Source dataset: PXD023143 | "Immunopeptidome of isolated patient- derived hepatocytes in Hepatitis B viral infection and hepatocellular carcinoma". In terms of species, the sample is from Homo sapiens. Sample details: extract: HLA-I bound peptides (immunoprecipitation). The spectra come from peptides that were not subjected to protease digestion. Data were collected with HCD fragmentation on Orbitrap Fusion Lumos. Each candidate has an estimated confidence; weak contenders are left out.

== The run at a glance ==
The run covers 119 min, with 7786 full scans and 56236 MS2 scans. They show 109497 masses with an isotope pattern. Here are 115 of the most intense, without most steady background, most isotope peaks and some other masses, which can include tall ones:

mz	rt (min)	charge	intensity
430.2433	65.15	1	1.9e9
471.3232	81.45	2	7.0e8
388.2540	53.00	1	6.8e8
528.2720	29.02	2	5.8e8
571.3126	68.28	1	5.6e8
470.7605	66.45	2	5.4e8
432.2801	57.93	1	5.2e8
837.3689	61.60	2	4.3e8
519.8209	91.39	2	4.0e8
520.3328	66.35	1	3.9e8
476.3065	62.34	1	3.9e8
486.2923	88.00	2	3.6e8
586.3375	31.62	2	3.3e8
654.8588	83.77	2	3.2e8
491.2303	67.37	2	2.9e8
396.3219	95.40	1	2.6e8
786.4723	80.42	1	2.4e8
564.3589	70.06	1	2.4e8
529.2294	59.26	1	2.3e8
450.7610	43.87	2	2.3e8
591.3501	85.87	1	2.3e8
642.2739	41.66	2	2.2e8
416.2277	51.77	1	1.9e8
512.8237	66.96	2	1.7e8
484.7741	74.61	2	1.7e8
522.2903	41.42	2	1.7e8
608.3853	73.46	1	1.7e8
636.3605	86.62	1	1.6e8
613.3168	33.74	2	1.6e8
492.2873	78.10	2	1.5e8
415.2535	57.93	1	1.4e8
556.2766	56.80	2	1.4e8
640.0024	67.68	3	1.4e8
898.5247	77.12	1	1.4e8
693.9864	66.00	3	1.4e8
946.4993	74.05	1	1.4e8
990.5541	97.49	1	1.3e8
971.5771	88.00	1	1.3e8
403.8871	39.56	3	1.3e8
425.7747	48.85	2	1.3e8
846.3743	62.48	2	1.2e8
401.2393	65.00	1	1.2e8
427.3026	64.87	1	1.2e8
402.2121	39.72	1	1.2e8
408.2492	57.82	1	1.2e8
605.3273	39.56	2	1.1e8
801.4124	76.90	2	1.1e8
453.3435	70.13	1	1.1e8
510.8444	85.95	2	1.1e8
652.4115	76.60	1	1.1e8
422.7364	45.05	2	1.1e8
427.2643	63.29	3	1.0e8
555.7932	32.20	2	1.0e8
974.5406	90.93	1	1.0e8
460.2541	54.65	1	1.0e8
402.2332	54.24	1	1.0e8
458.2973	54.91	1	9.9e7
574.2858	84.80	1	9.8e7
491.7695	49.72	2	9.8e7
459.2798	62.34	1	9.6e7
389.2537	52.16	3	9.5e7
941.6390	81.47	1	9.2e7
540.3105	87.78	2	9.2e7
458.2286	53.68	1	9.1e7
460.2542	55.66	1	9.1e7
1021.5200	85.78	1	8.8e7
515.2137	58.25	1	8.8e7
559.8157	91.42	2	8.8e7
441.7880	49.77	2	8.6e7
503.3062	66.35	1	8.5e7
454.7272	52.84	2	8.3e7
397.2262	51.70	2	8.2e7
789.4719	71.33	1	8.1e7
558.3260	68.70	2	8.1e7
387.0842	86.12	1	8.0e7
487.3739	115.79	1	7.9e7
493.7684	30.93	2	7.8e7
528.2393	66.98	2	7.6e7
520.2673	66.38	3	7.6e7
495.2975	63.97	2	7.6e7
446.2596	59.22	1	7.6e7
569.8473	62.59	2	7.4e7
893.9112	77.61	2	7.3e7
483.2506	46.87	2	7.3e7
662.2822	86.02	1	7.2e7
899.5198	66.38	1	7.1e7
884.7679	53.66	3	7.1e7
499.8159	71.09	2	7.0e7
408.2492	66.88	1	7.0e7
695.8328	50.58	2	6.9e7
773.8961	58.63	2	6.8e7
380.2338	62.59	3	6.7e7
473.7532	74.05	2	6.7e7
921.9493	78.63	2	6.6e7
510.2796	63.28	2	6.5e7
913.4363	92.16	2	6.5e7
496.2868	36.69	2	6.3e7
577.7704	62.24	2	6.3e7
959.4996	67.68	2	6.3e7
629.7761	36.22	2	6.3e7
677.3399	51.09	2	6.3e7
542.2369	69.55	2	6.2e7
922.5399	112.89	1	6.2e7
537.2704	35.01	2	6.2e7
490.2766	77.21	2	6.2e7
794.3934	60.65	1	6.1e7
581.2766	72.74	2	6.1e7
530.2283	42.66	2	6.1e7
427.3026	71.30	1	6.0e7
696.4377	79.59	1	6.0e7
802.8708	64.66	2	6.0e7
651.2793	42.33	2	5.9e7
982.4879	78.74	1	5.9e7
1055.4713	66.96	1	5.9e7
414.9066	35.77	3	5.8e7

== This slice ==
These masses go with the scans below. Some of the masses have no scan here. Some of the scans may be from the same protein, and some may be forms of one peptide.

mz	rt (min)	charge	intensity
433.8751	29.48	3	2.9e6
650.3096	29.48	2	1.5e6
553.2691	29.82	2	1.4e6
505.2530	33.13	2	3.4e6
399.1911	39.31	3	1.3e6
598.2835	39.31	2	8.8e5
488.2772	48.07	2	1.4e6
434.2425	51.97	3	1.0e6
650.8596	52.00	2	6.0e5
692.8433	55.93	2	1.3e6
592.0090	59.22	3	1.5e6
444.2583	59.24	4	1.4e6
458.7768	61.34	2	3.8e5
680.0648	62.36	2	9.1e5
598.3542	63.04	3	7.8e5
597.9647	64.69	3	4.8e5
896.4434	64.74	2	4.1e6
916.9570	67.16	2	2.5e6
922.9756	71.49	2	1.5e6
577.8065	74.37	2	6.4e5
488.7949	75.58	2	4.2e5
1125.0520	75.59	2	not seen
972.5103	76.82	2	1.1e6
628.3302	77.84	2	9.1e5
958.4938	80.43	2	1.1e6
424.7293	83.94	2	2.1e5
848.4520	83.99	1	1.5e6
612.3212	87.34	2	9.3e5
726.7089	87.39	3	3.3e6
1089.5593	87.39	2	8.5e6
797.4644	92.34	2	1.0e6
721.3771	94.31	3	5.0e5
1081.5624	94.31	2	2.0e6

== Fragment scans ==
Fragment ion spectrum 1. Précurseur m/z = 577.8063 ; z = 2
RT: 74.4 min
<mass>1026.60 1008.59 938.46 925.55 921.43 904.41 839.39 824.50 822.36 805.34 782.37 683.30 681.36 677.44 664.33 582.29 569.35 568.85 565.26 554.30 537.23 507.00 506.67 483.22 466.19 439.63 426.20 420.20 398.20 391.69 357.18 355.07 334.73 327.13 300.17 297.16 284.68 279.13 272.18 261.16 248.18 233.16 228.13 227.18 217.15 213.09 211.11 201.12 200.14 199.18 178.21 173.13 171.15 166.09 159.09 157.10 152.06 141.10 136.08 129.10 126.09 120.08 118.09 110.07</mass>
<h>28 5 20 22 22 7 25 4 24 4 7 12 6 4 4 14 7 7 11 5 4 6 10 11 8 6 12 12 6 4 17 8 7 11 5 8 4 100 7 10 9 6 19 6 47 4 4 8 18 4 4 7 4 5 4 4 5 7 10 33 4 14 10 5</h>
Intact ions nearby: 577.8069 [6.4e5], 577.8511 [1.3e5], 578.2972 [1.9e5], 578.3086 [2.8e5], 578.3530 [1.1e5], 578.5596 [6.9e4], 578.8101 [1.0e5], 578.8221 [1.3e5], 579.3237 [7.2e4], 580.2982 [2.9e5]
Fragment assignments: 118.09 [y1], 200.14 [a2], 211.11 [b2-NH3], 217.15 [y2], 228.13 [b2], 327.13 [int PDN], 357.18 [b3], 426.20 [int PDNV], 483.22 [int PDNVG], 582.29 [int PDNVGV], 683.30 [b6], 782.37 [b7], 822.36 [b8-NH3], 839.39 [b8], 921.43 [b9-NH3], 938.46 [b9]
Matches:
1. NLEPDNVGVVV, probability 99%
Source protein: ATP synthase F(1) complex subunit alpha, mitochondrial (ATP5F1A, P25705)

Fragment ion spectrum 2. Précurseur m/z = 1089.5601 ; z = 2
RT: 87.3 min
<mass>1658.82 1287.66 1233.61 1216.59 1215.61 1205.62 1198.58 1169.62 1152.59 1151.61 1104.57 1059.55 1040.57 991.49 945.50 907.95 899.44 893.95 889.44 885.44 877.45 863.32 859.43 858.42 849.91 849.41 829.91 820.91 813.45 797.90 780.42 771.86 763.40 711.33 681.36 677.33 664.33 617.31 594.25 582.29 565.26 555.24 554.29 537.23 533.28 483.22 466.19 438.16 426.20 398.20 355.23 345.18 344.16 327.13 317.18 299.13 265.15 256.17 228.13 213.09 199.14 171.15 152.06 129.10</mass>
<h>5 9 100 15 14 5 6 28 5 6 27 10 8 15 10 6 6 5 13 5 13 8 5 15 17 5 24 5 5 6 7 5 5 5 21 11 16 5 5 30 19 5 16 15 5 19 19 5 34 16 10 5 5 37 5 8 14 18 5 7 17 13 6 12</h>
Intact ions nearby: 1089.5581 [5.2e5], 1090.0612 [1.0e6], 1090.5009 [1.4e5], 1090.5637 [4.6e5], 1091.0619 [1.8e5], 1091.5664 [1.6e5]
Fragment assignments: 171.15 [int VV-CO], 199.14 [int VV], 213.09 [int PD], 228.13 [int LN], 256.17 [int VGV], 265.15 [y2], 317.18 [a4], 327.13 [int PDN], 345.18 [b4], 355.23 [int VGVV], 426.20 [int PDNV], 483.22 [int PDNVG], 582.29 [int PDNVGV], 617.31 [b12^2+], 677.33 [b7], 771.86 [b15-NH3^2+], 813.45 [b9-CH4SO], 820.91 [b16-H2O^2+], 829.91 [b16^2+], 849.41 [b17-H2O^2+], 849.91 [b17-NH3^2+], 858.42 [b17^2+], 859.43 [b9-H2O], 877.45 [b9], 899.44 [b18-NH3^2+], 907.95 [b18^2+], 945.50 [y9], 991.49 [b10], 1040.57 [b11-CH4SO], 1104.57 [b11], 1169.62 [y11-H2O], 1205.62 [a12], 1215.61 [b12-H2O], 1216.59 [b12-NH3], 1233.61 [b12]
Matches:
1. SSGLKGM(ox)SLNLEPDNVGVVVF, probability 99%
Source protein: ATP synthase F(1) complex subunit alpha, mitochondrial (ATP5F1A, P25705)

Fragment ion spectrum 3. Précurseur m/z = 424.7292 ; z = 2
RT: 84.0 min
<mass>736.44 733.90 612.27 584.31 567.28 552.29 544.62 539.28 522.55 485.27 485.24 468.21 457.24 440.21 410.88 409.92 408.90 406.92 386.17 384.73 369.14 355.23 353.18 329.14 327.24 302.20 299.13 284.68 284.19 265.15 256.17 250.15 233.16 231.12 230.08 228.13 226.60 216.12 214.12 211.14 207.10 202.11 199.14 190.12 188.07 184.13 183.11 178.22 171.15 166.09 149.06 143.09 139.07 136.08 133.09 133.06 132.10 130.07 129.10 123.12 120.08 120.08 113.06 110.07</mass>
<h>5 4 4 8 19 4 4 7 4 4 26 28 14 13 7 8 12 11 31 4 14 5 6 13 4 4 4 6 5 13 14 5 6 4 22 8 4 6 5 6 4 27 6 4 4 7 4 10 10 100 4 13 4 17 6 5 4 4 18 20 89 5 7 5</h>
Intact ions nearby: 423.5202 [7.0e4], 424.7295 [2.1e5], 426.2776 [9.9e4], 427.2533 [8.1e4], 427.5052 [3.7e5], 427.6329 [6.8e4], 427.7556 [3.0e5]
Fragment assignments: 120.08 [immonium F], 166.09 [y1], 171.15 [int VV-CO], 199.14 [int VV], 214.12 [int NV], 230.08 [b2], 256.17 [int VGV], 265.15 [y2], 329.14 [b3], 355.23 [int VGVV], 369.14 [b4-NH3], 386.17 [b4], 457.24 [a5], 468.21 [b5-NH3], 485.24 [b5], 567.28 [b6-NH3], 584.31 [b6]
Matches:
1. DNVGVVVF, probability 99%
Source protein: ATP synthase F(1) complex subunit alpha, mitochondrial (ATP5F1A, P25705)

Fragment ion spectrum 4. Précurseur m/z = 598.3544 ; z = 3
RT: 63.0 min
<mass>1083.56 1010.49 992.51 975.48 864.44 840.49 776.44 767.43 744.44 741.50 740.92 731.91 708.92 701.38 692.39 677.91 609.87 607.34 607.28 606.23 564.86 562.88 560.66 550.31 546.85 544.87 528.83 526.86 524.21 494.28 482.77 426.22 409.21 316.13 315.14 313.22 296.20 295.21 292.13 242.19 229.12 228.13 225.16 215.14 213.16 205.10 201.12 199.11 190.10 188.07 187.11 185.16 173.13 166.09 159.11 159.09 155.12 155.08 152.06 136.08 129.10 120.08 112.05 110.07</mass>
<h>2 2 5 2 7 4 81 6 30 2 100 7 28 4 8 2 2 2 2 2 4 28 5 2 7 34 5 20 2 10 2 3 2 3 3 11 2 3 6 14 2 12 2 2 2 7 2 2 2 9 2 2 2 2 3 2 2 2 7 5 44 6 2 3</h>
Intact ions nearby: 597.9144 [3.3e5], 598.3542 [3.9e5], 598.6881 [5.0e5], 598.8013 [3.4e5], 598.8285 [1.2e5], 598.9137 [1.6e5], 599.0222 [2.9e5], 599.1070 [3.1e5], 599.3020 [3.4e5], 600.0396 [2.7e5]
Fragment assignments: 155.08 [int PG], 159.11 [int SV-CO], 173.13 [int IS-CO], 187.11 [int SV], 199.11 [y2-CH4SO], 201.12 [int IS], 225.16 [b2-NH3], 242.19 [b2], 295.21 [b3-H2O], 296.20 [b3-NH3], 313.22 [b3], 494.28 [y13^3+], 560.66 [y15^3+], 607.34 [y10^2+], 692.39 [y12^2+], 708.92 [y13-CH4SO^2+], 731.91 [y13-H2O^2+], 740.92 [y13^2+], 744.44 [y14-CH4SO^2+], 767.43 [y14-H2O^2+], 776.44 [y14^2+], 840.49 [y15^2+], 1083.56 [y9-NH3]
Matches:
1. LKAPGIIPRISVREPM(ox), probability 90%
Source protein: ATP synthase F(1) complex subunit alpha, mitochondrial (ATP5F1A, P25705)

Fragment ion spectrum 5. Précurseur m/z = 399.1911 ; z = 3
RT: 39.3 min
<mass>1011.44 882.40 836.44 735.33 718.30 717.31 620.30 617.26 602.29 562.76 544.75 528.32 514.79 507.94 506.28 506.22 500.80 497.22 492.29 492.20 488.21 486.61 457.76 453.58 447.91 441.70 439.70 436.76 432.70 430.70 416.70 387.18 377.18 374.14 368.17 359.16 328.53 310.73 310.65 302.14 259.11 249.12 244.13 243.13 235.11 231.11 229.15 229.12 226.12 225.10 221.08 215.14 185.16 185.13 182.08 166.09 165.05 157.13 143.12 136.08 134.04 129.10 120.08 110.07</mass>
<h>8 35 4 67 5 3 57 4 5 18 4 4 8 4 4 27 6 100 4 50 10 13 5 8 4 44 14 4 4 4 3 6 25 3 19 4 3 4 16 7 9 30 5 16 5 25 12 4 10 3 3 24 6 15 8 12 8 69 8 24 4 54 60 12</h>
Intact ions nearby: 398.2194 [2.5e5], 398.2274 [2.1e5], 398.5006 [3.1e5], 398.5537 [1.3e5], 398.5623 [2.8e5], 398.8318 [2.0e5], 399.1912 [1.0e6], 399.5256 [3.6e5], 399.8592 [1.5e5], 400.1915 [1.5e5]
Fragment assignments: 120.08 [immonium F], 134.04 [y1], 157.13 [a2], 185.13 [b2], 215.14 [int LE-CO], 221.08 [y2], 243.13 [int LE], 244.13 [int DK], 302.14 [y5-NH3^2+], 310.65 [y5^2+], 359.16 [y3-H2O], 368.17 [y6^2+], 377.18 [y3], 432.70 [y7-H2O^2+], 441.70 [y7^2+], 492.20 [y4], 497.22 [y8-H2O^2+], 506.22 [y8^2+], 562.76 [y9^2+], 602.29 [y5-H2O], 620.30 [y5], 717.31 [y6-H2O], 718.30 [y6-NH3], 735.33 [y6], 882.40 [y7], 1011.44 [y8]
Matches:
1. ALEFDKDRSD, probability 99%
Source protein: Serine beta-lactamase-like protein LACTB, mitochondrial (LACTB, P83111)

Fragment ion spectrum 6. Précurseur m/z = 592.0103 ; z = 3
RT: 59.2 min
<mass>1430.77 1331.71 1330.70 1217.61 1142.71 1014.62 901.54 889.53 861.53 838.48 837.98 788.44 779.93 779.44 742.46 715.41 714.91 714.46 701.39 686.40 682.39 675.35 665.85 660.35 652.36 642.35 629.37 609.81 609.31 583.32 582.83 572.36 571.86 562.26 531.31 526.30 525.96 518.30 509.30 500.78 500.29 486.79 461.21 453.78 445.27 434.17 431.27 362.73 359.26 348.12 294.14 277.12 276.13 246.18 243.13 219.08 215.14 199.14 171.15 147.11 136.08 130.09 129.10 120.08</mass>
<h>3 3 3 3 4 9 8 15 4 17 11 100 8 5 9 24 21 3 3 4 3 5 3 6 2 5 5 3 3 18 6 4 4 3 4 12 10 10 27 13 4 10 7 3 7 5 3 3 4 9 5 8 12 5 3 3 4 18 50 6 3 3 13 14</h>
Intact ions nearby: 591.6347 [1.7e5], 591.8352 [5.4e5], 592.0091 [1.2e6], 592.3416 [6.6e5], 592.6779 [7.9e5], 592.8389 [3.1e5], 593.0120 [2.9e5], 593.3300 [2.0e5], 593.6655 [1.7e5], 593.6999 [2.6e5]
Fragment assignments: 120.08 [immonium F], 129.10 [y1-H2O], 130.09 [y1-NH3], 147.11 [y1], 171.15 [a2], 199.14 [b2], 246.18 [y2], 359.26 [y3], 434.17 [int FGND], 525.96 [y14^3+], 526.30 [y14^3+ isotope], 531.31 [y5], 571.86 [y10^2+], 572.36 [y10^2+ isotope], 629.37 [y11^2+], 642.35 [y6-H2O], 660.35 [y6], 686.40 [y12^2+], 714.91 [y13^2+], 715.41 [y13^2+ isotope], 779.44 [y14-H2O^2+], 779.93 [y14-NH3^2+], 837.98 [y15^2+], 838.48 [y15^2+ isotope], 901.54 [y8], 1014.62 [y9], 1142.71 [y10]
Matches:
1. VVFGNDKLIKEGDIVK, probability 99%
Source protein: ATP synthase F(1) complex subunit alpha, mitochondrial (ATP5F1A, P25705)

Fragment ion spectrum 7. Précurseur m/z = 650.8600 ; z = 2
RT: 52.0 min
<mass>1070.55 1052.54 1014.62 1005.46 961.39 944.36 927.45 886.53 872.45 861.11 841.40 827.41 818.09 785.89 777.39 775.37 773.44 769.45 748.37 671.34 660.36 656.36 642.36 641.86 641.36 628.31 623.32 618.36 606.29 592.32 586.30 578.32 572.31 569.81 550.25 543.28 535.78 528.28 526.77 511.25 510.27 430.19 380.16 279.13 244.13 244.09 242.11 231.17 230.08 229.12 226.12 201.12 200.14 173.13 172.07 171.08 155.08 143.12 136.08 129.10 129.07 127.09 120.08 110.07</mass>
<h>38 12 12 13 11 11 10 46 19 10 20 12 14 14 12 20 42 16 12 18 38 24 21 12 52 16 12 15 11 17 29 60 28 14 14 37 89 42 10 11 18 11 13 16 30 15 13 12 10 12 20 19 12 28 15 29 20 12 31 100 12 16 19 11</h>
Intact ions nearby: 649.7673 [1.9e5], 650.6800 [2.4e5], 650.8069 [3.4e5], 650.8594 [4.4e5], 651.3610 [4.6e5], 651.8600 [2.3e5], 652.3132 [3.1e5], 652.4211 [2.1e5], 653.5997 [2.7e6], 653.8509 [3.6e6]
Fragment assignments: 172.07 [b2], 231.17 [y2], 430.19 [int KEGD], 510.27 [b5-H2O], 511.25 [b5-NH3], 526.77 [b10-H2O^2+], 528.28 [b5], 535.78 [b10^2+], 592.32 [b11^2+], 641.36 [b6], 641.86 [precursor-H2O^2+], 660.36 [y6], 769.45 [b7], 773.44 [y7], 886.53 [y8], 1014.62 [y9], 1052.54 [b10-H2O], 1070.55 [b10]
Matches:
1. GNDKLIKEGDIV, probability 99%
Source protein: ATP synthase F(1) complex subunit alpha, mitochondrial (ATP5F1A, P25705)

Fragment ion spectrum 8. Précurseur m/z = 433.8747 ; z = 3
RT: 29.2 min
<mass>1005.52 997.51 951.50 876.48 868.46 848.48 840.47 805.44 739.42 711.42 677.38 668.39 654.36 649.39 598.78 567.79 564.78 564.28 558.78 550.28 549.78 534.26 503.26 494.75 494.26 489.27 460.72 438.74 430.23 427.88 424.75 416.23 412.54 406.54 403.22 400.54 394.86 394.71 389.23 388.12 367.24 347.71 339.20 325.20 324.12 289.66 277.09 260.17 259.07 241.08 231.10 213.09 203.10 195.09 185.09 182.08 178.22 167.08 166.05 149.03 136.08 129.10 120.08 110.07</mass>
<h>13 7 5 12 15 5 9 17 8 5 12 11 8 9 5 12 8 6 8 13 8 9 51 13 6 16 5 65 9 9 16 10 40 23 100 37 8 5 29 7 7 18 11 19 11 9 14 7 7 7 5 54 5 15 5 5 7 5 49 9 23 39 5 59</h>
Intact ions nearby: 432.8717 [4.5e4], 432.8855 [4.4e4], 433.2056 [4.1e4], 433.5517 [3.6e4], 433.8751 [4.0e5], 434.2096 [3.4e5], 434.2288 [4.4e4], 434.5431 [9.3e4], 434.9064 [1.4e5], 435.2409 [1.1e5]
Fragment assignments: 110.07 [immonium H], 166.05 [y1], 195.09 [b2], 231.10 [y2-CH4SO], 277.09 [y2-H2O], 289.66 [b5^2+], 339.20 [b6^2+], 394.71 [b7-NH3^2+], 403.22 [b7^2+], 412.54 [precursor-CH4SO^3+], 430.23 [b8-NH3^2+], 438.74 [b8^2+], 494.26 [b9-H2O^2+], 494.75 [b9-NH3^2+], 503.26 [b9^2+], 558.78 [b10-H2O^2+], 567.79 [b10^2+], 649.39 [a6], 677.38 [b6], 805.44 [b7], 848.48 [a8], 876.48 [b8], 1005.52 [b9]
Matches:
1. HGLRNVQAEEM(ox), probability 99%
Source protein: ATP synthase F(1) complex subunit alpha, mitochondrial (ATP5F1A, P25705)

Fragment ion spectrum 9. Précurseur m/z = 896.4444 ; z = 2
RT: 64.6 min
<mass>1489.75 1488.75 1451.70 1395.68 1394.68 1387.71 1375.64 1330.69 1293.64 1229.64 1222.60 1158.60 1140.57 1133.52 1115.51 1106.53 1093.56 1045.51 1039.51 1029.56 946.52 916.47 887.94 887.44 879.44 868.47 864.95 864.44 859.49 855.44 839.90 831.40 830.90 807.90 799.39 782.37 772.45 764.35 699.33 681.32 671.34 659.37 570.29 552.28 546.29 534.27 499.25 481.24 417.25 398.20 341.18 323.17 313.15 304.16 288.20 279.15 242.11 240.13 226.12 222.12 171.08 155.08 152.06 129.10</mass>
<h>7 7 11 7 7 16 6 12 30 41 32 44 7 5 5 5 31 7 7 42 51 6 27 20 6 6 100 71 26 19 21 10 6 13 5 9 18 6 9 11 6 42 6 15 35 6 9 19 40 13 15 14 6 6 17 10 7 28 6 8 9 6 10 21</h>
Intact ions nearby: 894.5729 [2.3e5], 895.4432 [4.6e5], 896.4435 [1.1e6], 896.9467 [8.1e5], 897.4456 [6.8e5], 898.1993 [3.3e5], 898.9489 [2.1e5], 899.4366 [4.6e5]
Fragment assignments: 222.12 [b2-H2O], 240.13 [b2], 288.20 [y2], 323.17 [b3-H2O], 341.18 [b3], 398.20 [b4], 417.25 [y3], 481.24 [b5-H2O], 499.25 [b5], 546.29 [y4], 552.28 [b6-H2O], 570.29 [b6], 659.37 [y5], 671.34 [a7], 681.32 [b7-H2O], 699.33 [b7], 772.45 [y6], 782.37 [b8-CH4SO], 830.90 [b15^2+], 831.40 [b15^2+ isotope], 859.49 [y7], 864.44 [precursor-CH4SO^2+], 864.95 [precursor-CH4SO^2+ isotope], 887.44 [precursor-H2O^2+], 887.94 [precursor-H2O^2+ isotope], 946.52 [y8], 1029.56 [y9-CH4SO], 1093.56 [y9], 1115.51 [b11-H2O], 1133.52 [b11], 1158.60 [y10-CH4SO], 1222.60 [y10], 1229.64 [y11-CH4SO], 1293.64 [y11], 1330.69 [y12-CH4SO], 1375.64 [b13], 1387.71 [y13-CH4SO], 1394.68 [y12], 1395.68 [y12 isotope], 1451.70 [y13], 1488.75 [y14-CH4SO], 1489.75 [y14-CH4SO isotope]
Matches:
1. (pyro)-QKTGTAEM(ox)SSILEERI, probability 99%
Source protein: ATP synthase F(1) complex subunit alpha, mitochondrial (ATP5F1A, P25705)

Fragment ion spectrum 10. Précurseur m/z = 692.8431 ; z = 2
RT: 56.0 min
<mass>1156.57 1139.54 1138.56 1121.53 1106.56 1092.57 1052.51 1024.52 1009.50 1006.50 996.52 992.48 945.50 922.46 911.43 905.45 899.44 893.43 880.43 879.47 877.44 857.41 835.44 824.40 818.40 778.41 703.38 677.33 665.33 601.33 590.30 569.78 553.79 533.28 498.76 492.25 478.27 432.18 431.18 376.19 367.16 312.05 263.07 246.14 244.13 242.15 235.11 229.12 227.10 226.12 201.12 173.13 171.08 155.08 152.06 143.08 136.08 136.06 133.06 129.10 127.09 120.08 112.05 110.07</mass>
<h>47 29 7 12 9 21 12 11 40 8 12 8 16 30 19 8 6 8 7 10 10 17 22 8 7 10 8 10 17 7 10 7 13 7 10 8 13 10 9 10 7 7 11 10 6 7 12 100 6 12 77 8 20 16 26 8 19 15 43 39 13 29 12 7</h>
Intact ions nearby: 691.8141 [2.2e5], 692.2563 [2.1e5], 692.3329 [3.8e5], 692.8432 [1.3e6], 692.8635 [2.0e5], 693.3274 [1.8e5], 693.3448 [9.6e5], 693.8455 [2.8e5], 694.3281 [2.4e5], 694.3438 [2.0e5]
Fragment assignments: 120.08 [immonium F], 133.06 [y1], 201.12 [a2], 229.12 [b2], 235.11 [int FS], 246.14 [y2], 376.19 [b3], 569.78 [y11-H2O^2+], 601.33 [y6-CH4SO], 665.33 [y6], 778.41 [y7], 818.40 [y8-NH3], 835.44 [y8], 922.46 [y9], 945.50 [y10-CH4SO], 992.48 [y10-NH3], 1009.50 [y10], 1024.52 [a10], 1052.51 [b10], 1092.57 [y11-CH4SO], 1121.53 [b11-H2O], 1138.56 [y11-H2O], 1139.54 [b11], 1156.57 [y11]
Matches:
1. VEFSSGLKGM(ox)SLN, probability 99%
Source protein: ATP synthase F(1) complex subunit alpha, mitochondrial (ATP5F1A, P25705)

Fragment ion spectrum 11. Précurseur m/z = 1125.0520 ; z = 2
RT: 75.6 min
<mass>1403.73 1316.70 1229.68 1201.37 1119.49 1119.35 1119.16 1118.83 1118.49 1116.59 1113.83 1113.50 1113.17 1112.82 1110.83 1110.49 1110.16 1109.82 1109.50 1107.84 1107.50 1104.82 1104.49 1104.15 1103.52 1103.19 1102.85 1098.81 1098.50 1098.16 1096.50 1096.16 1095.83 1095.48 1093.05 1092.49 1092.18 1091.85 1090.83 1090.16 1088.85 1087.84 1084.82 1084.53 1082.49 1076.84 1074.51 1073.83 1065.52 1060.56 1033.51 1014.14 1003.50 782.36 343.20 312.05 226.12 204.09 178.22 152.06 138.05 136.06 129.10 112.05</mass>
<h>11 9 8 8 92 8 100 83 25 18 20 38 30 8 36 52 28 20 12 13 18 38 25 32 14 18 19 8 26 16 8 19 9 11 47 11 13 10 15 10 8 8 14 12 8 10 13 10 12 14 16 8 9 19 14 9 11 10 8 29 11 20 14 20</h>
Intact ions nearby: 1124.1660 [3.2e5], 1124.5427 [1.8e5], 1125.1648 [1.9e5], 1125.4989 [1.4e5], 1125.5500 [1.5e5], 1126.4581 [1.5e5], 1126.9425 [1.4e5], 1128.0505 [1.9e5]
Against scan 9, the neutral mass is about 457.22 Da heavier. Moved by the same mass: that scan's y4 to 1003.50 (y9 here), y5 to 1116.59 (y10 here), y6 to 1229.68 (y11 here), y7 to 1316.70 (y12 here), y8 to 1403.73 (y13 here).
Fragment assignments: 782.36 [b8-CH4SO], 1003.50 [y9], 1065.52 [b20^2+], 1093.05 [precursor-CH4SO^2+], 1116.59 [y10], 1229.68 [y11], 1316.70 [y12], 1403.73 [y13]
Matches:
1. (pyro)-QKTGTAEM(ox)SSILEERILGADT, probability 90%
Source protein: ATP synthase F(1) complex subunit alpha, mitochondrial (ATP5F1A, P25705)

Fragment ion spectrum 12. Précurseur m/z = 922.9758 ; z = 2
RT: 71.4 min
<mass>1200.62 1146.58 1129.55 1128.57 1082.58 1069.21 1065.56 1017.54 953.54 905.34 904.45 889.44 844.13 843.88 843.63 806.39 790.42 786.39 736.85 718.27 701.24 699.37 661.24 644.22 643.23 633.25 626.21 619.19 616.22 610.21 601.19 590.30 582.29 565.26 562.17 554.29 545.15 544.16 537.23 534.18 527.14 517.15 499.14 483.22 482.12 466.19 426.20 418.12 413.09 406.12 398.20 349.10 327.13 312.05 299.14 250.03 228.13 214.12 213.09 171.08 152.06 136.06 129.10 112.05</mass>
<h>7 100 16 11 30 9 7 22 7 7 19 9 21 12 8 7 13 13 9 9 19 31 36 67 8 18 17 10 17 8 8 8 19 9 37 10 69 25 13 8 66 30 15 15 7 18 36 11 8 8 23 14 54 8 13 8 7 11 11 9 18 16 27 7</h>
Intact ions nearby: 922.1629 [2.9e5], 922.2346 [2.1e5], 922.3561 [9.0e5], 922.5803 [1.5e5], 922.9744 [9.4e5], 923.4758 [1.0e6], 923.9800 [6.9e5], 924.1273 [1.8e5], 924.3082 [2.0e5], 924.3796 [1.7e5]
Fragment assignments: 327.13 [int PDN], 426.20 [int PDNV], 483.22 [int PDNVG], 582.29 [int PDNVGV], 590.30 [b6], 699.37 [y7], 736.85 [b14^2+], 786.39 [b15^2+], 790.42 [b8], 806.39 [b16-NH3^2+], 904.45 [b9], 953.54 [b10-CH4SO], 1017.54 [b10], 1082.58 [b11-CH4SO], 1128.57 [b11-H2O], 1129.55 [b11-NH3], 1146.58 [b11]
Matches:
1. SGLKGM(ox)SLNLEPDNVGVV, probability 90%
Source protein: ATP synthase F(1) complex subunit alpha, mitochondrial (ATP5F1A, P25705)

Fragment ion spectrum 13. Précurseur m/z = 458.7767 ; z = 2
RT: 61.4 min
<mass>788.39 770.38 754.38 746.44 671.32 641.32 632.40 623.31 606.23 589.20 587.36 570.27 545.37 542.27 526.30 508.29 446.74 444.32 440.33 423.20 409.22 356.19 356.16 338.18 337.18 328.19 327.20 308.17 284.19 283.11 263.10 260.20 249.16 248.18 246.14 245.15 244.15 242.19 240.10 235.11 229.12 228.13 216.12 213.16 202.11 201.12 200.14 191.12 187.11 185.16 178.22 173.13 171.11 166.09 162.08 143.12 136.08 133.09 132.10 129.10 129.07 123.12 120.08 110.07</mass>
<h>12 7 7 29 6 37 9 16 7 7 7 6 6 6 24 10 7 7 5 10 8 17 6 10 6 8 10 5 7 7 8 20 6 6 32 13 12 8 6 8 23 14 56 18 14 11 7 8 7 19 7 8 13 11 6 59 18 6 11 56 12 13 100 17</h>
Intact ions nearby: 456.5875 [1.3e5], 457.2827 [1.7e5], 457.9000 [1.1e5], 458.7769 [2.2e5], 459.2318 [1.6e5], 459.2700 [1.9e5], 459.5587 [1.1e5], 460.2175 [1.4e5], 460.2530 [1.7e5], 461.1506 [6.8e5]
Fragment assignments: 132.10 [y1], 143.12 [a2], 171.11 [b2], 242.19 [y2-H2O], 260.20 [y2], 444.32 [y4], 545.37 [y5], 632.40 [y6], 746.44 [y7]
Matches:
1. GLNSTALKI, probability 99%
Source protein: Serine beta-lactamase-like protein LACTB, mitochondrial (LACTB, P83111)

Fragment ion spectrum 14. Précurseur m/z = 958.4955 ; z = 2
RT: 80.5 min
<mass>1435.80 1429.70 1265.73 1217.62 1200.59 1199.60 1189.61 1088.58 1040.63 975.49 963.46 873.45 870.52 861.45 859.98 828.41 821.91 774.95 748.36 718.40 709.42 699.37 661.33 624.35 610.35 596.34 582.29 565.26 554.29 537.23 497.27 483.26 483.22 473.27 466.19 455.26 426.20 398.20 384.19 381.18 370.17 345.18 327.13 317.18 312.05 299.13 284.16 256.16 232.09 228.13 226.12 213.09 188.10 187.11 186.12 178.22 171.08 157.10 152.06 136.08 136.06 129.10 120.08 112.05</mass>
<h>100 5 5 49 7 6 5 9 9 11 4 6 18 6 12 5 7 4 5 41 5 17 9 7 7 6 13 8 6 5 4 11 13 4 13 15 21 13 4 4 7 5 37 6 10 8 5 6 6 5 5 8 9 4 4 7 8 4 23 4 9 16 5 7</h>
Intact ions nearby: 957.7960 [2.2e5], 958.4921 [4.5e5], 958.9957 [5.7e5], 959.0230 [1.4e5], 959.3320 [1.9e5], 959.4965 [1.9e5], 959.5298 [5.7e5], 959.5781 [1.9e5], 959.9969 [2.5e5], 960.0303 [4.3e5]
Compared with scan 12, the neutral mass is about 71.04 Da heavier. Recurring here: scan 12's y7. Moved by the same mass: scan 12's b6 to 661.33 (b7 here), b8 to 861.45 (b9 here), b9 to 975.49 (b10 here), b10 to 1088.58 (b11 here), b11 to 1217.62 (b12 here).
Fragment assignments: 232.09 [b3], 256.16 [y3-H2O], 317.18 [a4], 327.13 [int PDN], 345.18 [b4], 426.20 [int PDNV], 455.26 [b5-H2O], 473.27 [b5], 483.22 [int PDNVG], 582.29 [int PDNVGV], 661.33 [b7], 699.37 [y7], 748.36 [b8], 821.91 [b16^2+], 828.41 [y8], 861.45 [b9], 975.49 [b10], 1088.58 [b11], 1199.60 [b12-H2O], 1200.59 [b12-NH3], 1217.62 [b12], 1429.70 [b14]
Matches:
1. SSGLKGMSLNLEPDNVGVV, probability 99%
Source protein: ATP synthase F(1) complex subunit alpha, mitochondrial (ATP5F1A, P25705)

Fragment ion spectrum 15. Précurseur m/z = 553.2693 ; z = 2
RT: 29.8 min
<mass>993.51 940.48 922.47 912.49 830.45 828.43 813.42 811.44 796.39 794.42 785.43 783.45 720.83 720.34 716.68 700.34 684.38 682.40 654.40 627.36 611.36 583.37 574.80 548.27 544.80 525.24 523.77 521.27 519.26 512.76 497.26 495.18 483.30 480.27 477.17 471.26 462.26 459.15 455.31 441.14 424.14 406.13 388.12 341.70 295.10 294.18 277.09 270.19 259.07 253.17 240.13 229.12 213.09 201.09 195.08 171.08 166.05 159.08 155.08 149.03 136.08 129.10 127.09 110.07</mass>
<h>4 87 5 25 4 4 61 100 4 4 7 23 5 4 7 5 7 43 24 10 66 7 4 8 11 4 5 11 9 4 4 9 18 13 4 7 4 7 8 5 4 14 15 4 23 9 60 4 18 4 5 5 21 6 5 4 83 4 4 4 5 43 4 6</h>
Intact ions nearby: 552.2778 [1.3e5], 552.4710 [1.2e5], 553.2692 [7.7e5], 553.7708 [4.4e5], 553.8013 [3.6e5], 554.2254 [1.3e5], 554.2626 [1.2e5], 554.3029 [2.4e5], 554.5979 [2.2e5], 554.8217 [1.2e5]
Against scan 8, this peptide measures about 194.08 Da lighter. Recurring here: that scan's y1. Shifted by that mass, divided by the ion's charge: scan 8's b6 to 483.30 (b4 here), b7 to 611.36 (b5 here), b8 to 682.40 (b6 here), b8^2+ to 341.70 (b6^2+ here), b9 to 811.44 (b7 here).
Fragment assignments: 166.05 [y1], 201.09 [int AE], 253.17 [b2-NH3], 270.19 [b2], 277.09 [y2-H2O], 295.10 [y2], 341.70 [b6^2+], 406.13 [y3-H2O], 424.14 [y3], 455.31 [a4], 477.17 [y4-H2O], 483.30 [b4], 495.18 [y4], 521.27 [precursor-CH4SO^2+], 583.37 [a5], 611.36 [b5], 654.40 [a6], 682.40 [b6], 783.45 [a7], 794.42 [b7-NH3], 811.44 [b7], 912.49 [a8], 922.47 [b8-H2O], 940.48 [b8]
Matches:
1. LRNVQAEEM(ox), probability 99%
Source protein: ATP synthase F(1) complex subunit alpha, mitochondrial (ATP5F1A, P25705)

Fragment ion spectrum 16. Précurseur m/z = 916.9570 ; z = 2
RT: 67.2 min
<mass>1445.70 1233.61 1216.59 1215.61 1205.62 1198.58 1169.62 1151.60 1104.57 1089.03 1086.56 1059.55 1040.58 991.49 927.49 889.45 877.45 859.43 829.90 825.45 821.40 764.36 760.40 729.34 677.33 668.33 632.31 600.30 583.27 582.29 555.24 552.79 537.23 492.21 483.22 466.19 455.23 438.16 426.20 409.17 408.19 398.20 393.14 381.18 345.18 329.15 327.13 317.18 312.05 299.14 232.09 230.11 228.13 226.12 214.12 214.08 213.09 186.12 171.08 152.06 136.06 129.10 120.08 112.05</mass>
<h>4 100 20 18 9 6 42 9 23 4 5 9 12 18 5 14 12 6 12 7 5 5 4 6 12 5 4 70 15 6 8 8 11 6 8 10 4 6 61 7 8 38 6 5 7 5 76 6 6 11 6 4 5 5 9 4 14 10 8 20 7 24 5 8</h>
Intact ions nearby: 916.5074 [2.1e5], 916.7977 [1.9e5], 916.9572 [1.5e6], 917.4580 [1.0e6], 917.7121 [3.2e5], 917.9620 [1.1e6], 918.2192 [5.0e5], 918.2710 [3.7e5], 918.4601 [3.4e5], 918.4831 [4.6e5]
Compared with scan 2, the neutral mass is about 345.21 Da lighter. The peaks in common include scan 2's b4, b7, b9, b10, b11, b12 and b16^2+. Shifted by that mass: that scan's y9 to 600.30 (y6 here).
Fragment assignments: 186.12 [int KG], 213.09 [int PD], 214.08 [b3-H2O], 214.12 [int NV], 228.13 [int LN], 232.09 [b3], 317.18 [a4], 327.13 [int PDN], 329.15 [int DNV], 345.18 [b4], 426.20 [int PDNV], 483.22 [int PDNVG], 552.79 [b11^2+], 582.29 [y6-H2O], 583.27 [y6-NH3], 600.30 [y6], 677.33 [b7], 729.34 [y7], 764.36 [b8], 821.40 [b16-NH3^2+], 829.90 [b16^2+], 859.43 [b9-H2O], 877.45 [b9], 927.49 [b10-CH4SO], 991.49 [b10], 1040.58 [b11-CH4SO], 1086.56 [b11-H2O], 1104.57 [b11], 1169.62 [b12-CH4SO], 1205.62 [a12], 1215.61 [b12-H2O], 1216.59 [b12-NH3], 1233.61 [b12], 1445.70 [b14]
Matches:
1. SSGLKGM(ox)SLNLEPDNVGV, probability 99%
Source protein: ATP synthase F(1) complex subunit alpha, mitochondrial (ATP5F1A, P25705)

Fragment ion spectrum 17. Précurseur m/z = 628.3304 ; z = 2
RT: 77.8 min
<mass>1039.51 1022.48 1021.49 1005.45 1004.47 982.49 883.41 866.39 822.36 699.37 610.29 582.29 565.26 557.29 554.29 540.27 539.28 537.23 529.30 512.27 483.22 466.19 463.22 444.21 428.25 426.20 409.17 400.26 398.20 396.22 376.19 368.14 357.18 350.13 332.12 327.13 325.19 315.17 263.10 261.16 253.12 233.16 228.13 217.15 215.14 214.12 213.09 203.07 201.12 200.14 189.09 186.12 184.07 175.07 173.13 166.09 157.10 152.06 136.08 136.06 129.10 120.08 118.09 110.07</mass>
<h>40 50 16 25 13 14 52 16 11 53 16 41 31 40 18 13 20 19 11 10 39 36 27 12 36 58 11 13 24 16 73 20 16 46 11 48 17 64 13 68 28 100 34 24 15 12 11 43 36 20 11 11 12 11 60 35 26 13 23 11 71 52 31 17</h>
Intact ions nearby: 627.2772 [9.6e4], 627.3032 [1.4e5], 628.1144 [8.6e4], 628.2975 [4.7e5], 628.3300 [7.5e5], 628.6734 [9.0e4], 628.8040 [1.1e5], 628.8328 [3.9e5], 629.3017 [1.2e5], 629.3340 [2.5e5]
Compared with scan 14, the neutral mass is about 660.33 Da lighter. Recurring here: that scan's y7. Moved by the same mass: that scan's b9 to 201.12 (b2 here), b10 to 315.17 (b3 here), b11 to 428.25 (b4 here), b12 to 557.29 (b5 here).
Fragment assignments: 118.09 [y1], 173.13 [a2], 201.12 [b2], 217.15 [y2], 315.17 [b3], 327.13 [int PDN], 357.18 [int NLE], 400.26 [a4], 426.20 [int PDNV], 428.25 [b4], 483.22 [int PDNVG], 529.30 [a5], 539.28 [b5-H2O], 540.27 [b5-NH3], 557.29 [b5], 582.29 [int PDNVGV], 699.37 [y7], 866.39 [b8-NH3], 883.41 [b8], 982.49 [b9], 1021.49 [b10-H2O], 1022.48 [b10-NH3], 1039.51 [b10]
Matches:
1. SLNLEPDNVGVV, probability 99%
Source protein: ATP synthase F(1) complex subunit alpha, mitochondrial (ATP5F1A, P25705)

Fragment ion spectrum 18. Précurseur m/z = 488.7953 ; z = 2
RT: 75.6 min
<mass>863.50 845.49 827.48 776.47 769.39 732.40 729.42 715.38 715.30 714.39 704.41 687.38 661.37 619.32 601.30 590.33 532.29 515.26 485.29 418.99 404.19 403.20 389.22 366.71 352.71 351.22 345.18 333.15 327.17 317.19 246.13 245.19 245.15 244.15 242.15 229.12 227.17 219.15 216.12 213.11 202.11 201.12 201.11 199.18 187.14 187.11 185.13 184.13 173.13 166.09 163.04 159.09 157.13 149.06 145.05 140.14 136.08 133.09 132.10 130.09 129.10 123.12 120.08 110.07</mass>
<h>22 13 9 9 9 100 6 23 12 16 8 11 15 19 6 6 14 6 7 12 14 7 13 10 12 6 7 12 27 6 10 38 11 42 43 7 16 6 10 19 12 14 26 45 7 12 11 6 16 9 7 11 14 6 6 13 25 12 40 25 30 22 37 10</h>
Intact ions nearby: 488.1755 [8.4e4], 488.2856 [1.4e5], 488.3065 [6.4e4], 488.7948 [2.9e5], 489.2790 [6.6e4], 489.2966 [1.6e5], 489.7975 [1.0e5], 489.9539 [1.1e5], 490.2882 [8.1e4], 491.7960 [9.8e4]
Fragment assignments: 120.08 [immonium F], 132.10 [y1], 173.13 [a2], 201.12 [b2], 227.17 [y2-H2O], 245.19 [y2], 333.15 [int NFA], 366.71 [b7^2+], 404.19 [int NFAA], 590.33 [b5], 661.37 [b6], 704.41 [a7], 714.39 [b7-H2O], 715.38 [b7-NH3], 732.40 [b7], 776.47 [y7], 827.48 [b8-H2O], 845.49 [b8], 863.50 [y8]
Matches:
1. ISKNFAALL, probability 95%
Source protein: Essential MCU regulator, mitochondrial (SMDT1, Q9H4I9)

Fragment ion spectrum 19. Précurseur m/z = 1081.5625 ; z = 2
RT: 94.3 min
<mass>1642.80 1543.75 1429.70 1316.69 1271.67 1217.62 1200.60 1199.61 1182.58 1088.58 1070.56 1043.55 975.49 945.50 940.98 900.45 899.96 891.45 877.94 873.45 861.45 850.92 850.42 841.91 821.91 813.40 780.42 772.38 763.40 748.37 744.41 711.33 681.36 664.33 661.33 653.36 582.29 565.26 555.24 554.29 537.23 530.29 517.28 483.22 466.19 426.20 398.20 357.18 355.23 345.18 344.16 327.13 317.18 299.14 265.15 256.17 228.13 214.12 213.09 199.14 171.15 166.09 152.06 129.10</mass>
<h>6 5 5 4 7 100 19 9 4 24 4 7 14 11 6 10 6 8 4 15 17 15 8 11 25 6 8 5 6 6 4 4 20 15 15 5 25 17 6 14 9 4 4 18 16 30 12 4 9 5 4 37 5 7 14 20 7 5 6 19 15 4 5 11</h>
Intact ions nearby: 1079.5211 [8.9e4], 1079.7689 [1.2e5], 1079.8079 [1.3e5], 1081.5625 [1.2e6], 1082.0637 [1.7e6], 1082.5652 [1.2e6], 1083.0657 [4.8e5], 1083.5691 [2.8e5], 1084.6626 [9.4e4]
Relative to scan 2, this peptide measures about 16.00 Da lighter. Recurring here: scan 2's b4, y2 and y9. Moved by the same mass: that scan's b7 to 661.33, b9 to 861.45, b10 to 975.49, b11 to 1088.58, b12 to 1217.62.
Fragment assignments: 166.09 [y1], 171.15 [int VV-CO], 199.14 [int VV], 213.09 [int PD], 214.12 [int NV], 228.13 [int LN], 256.17 [int VGV], 265.15 [y2], 317.18 [a4], 327.13 [int PDN], 345.18 [b4], 355.23 [int VGVV], 357.18 [int NLE], 426.20 [int PDNV], 483.22 [int PDNVG], 530.29 [b6], 582.29 [int PDNVGV], 661.33 [b7], 748.37 [b8], 772.38 [b15^2+], 821.91 [b16^2+], 841.91 [b17-NH3^2+], 850.42 [b17^2+], 850.92 [b17^2+ isotope], 861.45 [b9], 891.45 [b18-NH3^2+], 899.96 [b18^2+], 900.45 [b18^2+ isotope], 940.98 [b19-NH3^2+], 945.50 [y9], 975.49 [b10], 1070.56 [b11-H2O], 1088.58 [b11], 1199.61 [b12-H2O], 1200.60 [b12-NH3], 1217.62 [b12], 1429.70 [b14], 1543.75 [b15], 1642.80 [b16]
Matches:
1. SSGLKGMSLNLEPDNVGVVVF, probability 99%
Source protein: ATP synthase F(1) complex subunit alpha, mitochondrial (ATP5F1A, P25705)

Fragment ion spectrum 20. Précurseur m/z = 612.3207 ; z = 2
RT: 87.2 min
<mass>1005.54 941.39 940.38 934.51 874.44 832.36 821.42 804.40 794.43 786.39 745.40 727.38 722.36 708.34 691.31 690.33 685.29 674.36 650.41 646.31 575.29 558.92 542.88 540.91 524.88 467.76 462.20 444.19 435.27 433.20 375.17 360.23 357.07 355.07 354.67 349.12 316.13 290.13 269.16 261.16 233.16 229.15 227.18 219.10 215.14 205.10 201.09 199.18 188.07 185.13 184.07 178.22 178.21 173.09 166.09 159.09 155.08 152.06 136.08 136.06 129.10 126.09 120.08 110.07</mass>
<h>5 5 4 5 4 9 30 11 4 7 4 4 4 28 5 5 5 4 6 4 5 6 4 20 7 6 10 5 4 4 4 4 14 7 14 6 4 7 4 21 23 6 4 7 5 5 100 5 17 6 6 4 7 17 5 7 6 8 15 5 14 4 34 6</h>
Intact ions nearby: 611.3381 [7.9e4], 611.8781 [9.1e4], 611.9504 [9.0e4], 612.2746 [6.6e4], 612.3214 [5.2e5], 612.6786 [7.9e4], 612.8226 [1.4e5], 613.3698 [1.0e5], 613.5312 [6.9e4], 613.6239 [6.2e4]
Fragment assignments: 120.08 [immonium F], 185.13 [int LA], 199.18 [int LL-CO], 201.09 [y2-H2O], 219.10 [y2], 227.18 [int LL], 233.16 [a2], 261.16 [b2], 290.13 [y3], 349.12 [int SNM(ox)], 360.23 [b3], 375.17 [int NM(ox)L], 462.20 [int SNM(ox)L], 690.33 [b6-H2O], 691.31 [b6-NH3], 708.34 [b6], 804.40 [b7-NH3], 821.42 [b7], 934.51 [b8], 1005.54 [b9]
Matches:
1. FLVSNM(ox)LLAEA, probability 99%
Source protein: Phosphoinositide-3-kinase-interacting protein 1 (PIK3IP1, Q96FE7)

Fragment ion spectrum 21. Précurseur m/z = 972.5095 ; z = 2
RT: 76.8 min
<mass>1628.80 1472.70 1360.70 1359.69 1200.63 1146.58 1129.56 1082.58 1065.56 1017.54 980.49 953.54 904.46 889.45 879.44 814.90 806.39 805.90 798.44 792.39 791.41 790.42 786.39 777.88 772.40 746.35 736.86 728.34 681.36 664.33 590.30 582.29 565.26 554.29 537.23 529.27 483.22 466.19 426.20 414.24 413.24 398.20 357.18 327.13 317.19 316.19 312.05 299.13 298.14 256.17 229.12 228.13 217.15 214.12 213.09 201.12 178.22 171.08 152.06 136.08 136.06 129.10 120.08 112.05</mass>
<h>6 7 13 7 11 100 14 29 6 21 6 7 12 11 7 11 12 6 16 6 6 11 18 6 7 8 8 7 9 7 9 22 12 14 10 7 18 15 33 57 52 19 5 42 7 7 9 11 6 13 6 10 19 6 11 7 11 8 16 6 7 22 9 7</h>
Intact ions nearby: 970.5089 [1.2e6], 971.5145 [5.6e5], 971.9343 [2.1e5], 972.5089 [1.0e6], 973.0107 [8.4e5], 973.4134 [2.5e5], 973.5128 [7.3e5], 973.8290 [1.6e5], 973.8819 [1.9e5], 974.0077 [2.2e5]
Relative to scan 12, the neutral mass is about 99.07 Da heavier. Shared peaks include scan 12's b6, b8, b9, b10, b11, b14^2+ and b15^2+. Moved by the same mass: that scan's y7 to 798.44 (y8 here).
Fragment assignments: 217.15 [y2], 256.17 [int VGV], 327.13 [int PDN], 357.18 [int NLE], 426.20 [int PDNV], 483.22 [int PDNVG], 582.29 [int PDNVGV], 590.30 [b6], 728.34 [b14-NH3^2+], 736.86 [b14^2+], 772.40 [b8-H2O], 777.88 [b15-NH3^2+], 786.39 [b15^2+], 790.42 [b8], 798.44 [y8], 805.90 [b16-H2O^2+], 806.39 [b16-NH3^2+], 814.90 [b16^2+], 904.46 [b9], 953.54 [b10-CH4SO], 1017.54 [b10], 1082.58 [b11-CH4SO], 1129.56 [b11-NH3], 1146.58 [b11], 1472.70 [b14], 1628.80 [b16]
Matches:
1. SGLKGM(ox)SLNLEPDNVGVVV, probability 99%
Source protein: ATP synthase F(1) complex subunit alpha, mitochondrial (ATP5F1A, P25705)

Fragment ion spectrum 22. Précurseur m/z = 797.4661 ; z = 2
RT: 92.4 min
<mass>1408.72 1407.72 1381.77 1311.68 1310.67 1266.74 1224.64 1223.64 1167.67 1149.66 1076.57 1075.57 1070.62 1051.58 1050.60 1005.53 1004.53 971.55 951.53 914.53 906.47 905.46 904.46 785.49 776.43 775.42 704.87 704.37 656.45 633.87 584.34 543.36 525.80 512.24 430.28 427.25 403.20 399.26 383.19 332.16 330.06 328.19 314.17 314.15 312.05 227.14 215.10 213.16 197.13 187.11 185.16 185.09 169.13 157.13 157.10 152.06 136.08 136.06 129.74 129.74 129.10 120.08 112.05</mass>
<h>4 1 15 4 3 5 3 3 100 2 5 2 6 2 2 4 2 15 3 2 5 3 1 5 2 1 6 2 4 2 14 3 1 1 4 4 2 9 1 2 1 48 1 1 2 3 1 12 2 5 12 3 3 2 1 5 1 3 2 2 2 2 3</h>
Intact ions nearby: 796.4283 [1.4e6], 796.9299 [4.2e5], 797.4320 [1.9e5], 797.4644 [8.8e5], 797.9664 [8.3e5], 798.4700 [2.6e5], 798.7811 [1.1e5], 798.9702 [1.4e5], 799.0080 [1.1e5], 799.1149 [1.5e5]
Fragment assignments: 129.10 [int VG-CO], 157.10 [int VG], 169.13 [int VP-CO], 185.16 [a2], 187.11 [int VD-CO], 197.13 [int VP], 213.16 [b2], 215.10 [int VD], 314.17 [int VDV], 328.19 [b3], 383.19 [int PVGE], 399.26 [a4], 427.25 [b4], 430.28 [y4], 512.24 [int PVGEE], 543.36 [y5], 584.34 [y11^2+], 633.87 [y12^2+], 656.45 [y6], 785.49 [y7], 914.53 [y8], 971.55 [y9], 1070.62 [y10], 1149.66 [y11-H2O], 1167.67 [y11], 1266.74 [y12], 1381.77 [y13]
Matches:
1. IVDVPVGEELLGRVV, probability 99%
Source protein: ATP synthase F(1) complex subunit alpha, mitochondrial (ATP5F1A, P25705)

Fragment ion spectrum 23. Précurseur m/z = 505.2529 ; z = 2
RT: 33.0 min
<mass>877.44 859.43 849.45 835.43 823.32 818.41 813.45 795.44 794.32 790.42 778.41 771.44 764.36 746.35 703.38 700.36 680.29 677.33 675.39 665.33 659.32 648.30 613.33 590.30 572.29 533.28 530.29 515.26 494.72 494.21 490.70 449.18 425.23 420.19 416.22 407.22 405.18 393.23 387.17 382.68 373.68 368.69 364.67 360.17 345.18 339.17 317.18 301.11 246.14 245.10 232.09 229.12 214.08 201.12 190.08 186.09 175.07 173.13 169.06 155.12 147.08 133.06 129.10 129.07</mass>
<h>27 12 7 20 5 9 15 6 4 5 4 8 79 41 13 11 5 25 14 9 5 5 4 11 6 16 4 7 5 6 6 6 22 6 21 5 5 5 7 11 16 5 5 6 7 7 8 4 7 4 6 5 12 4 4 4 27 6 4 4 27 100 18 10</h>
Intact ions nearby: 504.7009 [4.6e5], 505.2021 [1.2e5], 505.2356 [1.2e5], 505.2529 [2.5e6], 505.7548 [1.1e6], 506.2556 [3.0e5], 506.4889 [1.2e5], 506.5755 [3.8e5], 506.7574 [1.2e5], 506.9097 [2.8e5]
Relative to scan 10, the neutral mass is about 375.18 Da lighter. Shared peaks include scan 10's y1, y2, y6, y7 and y8. Moved by the same mass: scan 10's b10 to 677.33 (b7 here), b11 to 764.36 (b8 here).
Fragment assignments: 133.06 [y1], 147.08 [a2], 173.13 [int SL-CO], 175.07 [b2], 201.12 [int SL], 214.08 [b3-H2O], 229.12 [y2-NH3], 232.09 [b3], 246.14 [y2], 317.18 [a4], 339.17 [b7^2+], 345.18 [b4], 373.68 [b8-H2O^2+], 382.68 [b8^2+], 405.18 [int GM(ox)SL], 420.19 [int KGM(ox)S], 530.29 [b6], 613.33 [b7-CH4SO], 648.30 [y6-NH3], 659.32 [b7-H2O], 665.33 [y6], 677.33 [b7], 700.36 [b8-CH4SO], 746.35 [b8-H2O], 764.36 [b8], 771.44 [y8-CH4SO], 778.41 [y7], 813.45 [b9-CH4SO], 818.41 [y8-NH3], 835.43 [y8], 849.45 [a9], 859.43 [b9-H2O], 877.44 [b9]
Matches:
1. SSGLKGM(ox)SLN, probability 99%
Source protein: ATP synthase F(1) complex subunit alpha, mitochondrial (ATP5F1A, P25705)

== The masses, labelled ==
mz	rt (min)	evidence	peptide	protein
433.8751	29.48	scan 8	HGLRNVQAEEM(ox)	ATP5F1A
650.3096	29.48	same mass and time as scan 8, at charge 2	HGLRNVQAEEM(ox)	ATP5F1A
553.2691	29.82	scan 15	LRNVQAEEM(ox)	ATP5F1A
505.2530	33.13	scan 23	SSGLKGM(ox)SLN	ATP5F1A
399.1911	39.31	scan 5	ALEFDKDRSD	LACTB
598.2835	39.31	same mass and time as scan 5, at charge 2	ALEFDKDRSD	LACTB
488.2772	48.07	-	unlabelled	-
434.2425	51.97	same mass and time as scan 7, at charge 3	GNDKLIKEGDIV	ATP5F1A
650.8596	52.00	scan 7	GNDKLIKEGDIV	ATP5F1A
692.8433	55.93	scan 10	VEFSSGLKGM(ox)SLN	ATP5F1A
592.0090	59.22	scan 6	VVFGNDKLIKEGDIVK	ATP5F1A
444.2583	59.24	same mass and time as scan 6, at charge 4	VVFGNDKLIKEGDIVK	ATP5F1A
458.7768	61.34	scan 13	GLNSTALKI	LACTB
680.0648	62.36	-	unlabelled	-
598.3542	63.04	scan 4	LKAPGIIPRISVREPM(ox)	ATP5F1A
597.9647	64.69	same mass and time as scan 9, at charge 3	(pyro)-QKTGTAEM(ox)SSILEERI	ATP5F1A
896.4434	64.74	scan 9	(pyro)-QKTGTAEM(ox)SSILEERI	ATP5F1A
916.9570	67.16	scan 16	SSGLKGM(ox)SLNLEPDNVGV	ATP5F1A
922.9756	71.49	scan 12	SGLKGM(ox)SLNLEPDNVGVV	ATP5F1A
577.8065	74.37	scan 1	NLEPDNVGVVV	ATP5F1A
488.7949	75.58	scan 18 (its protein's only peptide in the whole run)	ISKNFAALL	SMDT1 (rests on one peptide)
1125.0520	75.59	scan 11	(pyro)-QKTGTAEM(ox)SSILEERILGADT	ATP5F1A
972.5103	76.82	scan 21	SGLKGM(ox)SLNLEPDNVGVVV	ATP5F1A
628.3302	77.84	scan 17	SLNLEPDNVGVV	ATP5F1A
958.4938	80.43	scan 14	SSGLKGMSLNLEPDNVGVV	ATP5F1A
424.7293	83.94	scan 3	DNVGVVVF	ATP5F1A
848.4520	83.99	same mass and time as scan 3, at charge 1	DNVGVVVF	ATP5F1A
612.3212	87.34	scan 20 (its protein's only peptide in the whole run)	FLVSNM(ox)LLAEA	PIK3IP1 (rests on one peptide)
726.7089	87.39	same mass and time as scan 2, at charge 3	SSGLKGM(ox)SLNLEPDNVGVVVF	ATP5F1A
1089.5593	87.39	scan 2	SSGLKGM(ox)SLNLEPDNVGVVVF	ATP5F1A
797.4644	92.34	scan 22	IVDVPVGEELLGRVV	ATP5F1A
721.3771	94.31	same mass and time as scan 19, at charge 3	SSGLKGMSLNLEPDNVGVVVF	ATP5F1A
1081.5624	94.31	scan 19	SSGLKGMSLNLEPDNVGVVVF	ATP5F1A

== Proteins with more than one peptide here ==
- Scans 1, 2, 3, 4, 6, 7, 8, 9, 10, 11, 12, 14, 15, 16, 17, 19, 21, 22 and 23: 18 peptides of ATP synthase F(1) complex subunit alpha, mitochondrial (ATP5F1A, P25705). These scans cover residues 44-64, 85-132, 137-151 and 174-189 of its 553 residues.
- Scans 5 and 13: 2 peptides of Serine beta-lactamase-like protein LACTB, mitochondrial (LACTB, P83111). These scans cover residues 529-547 of its 547 residues.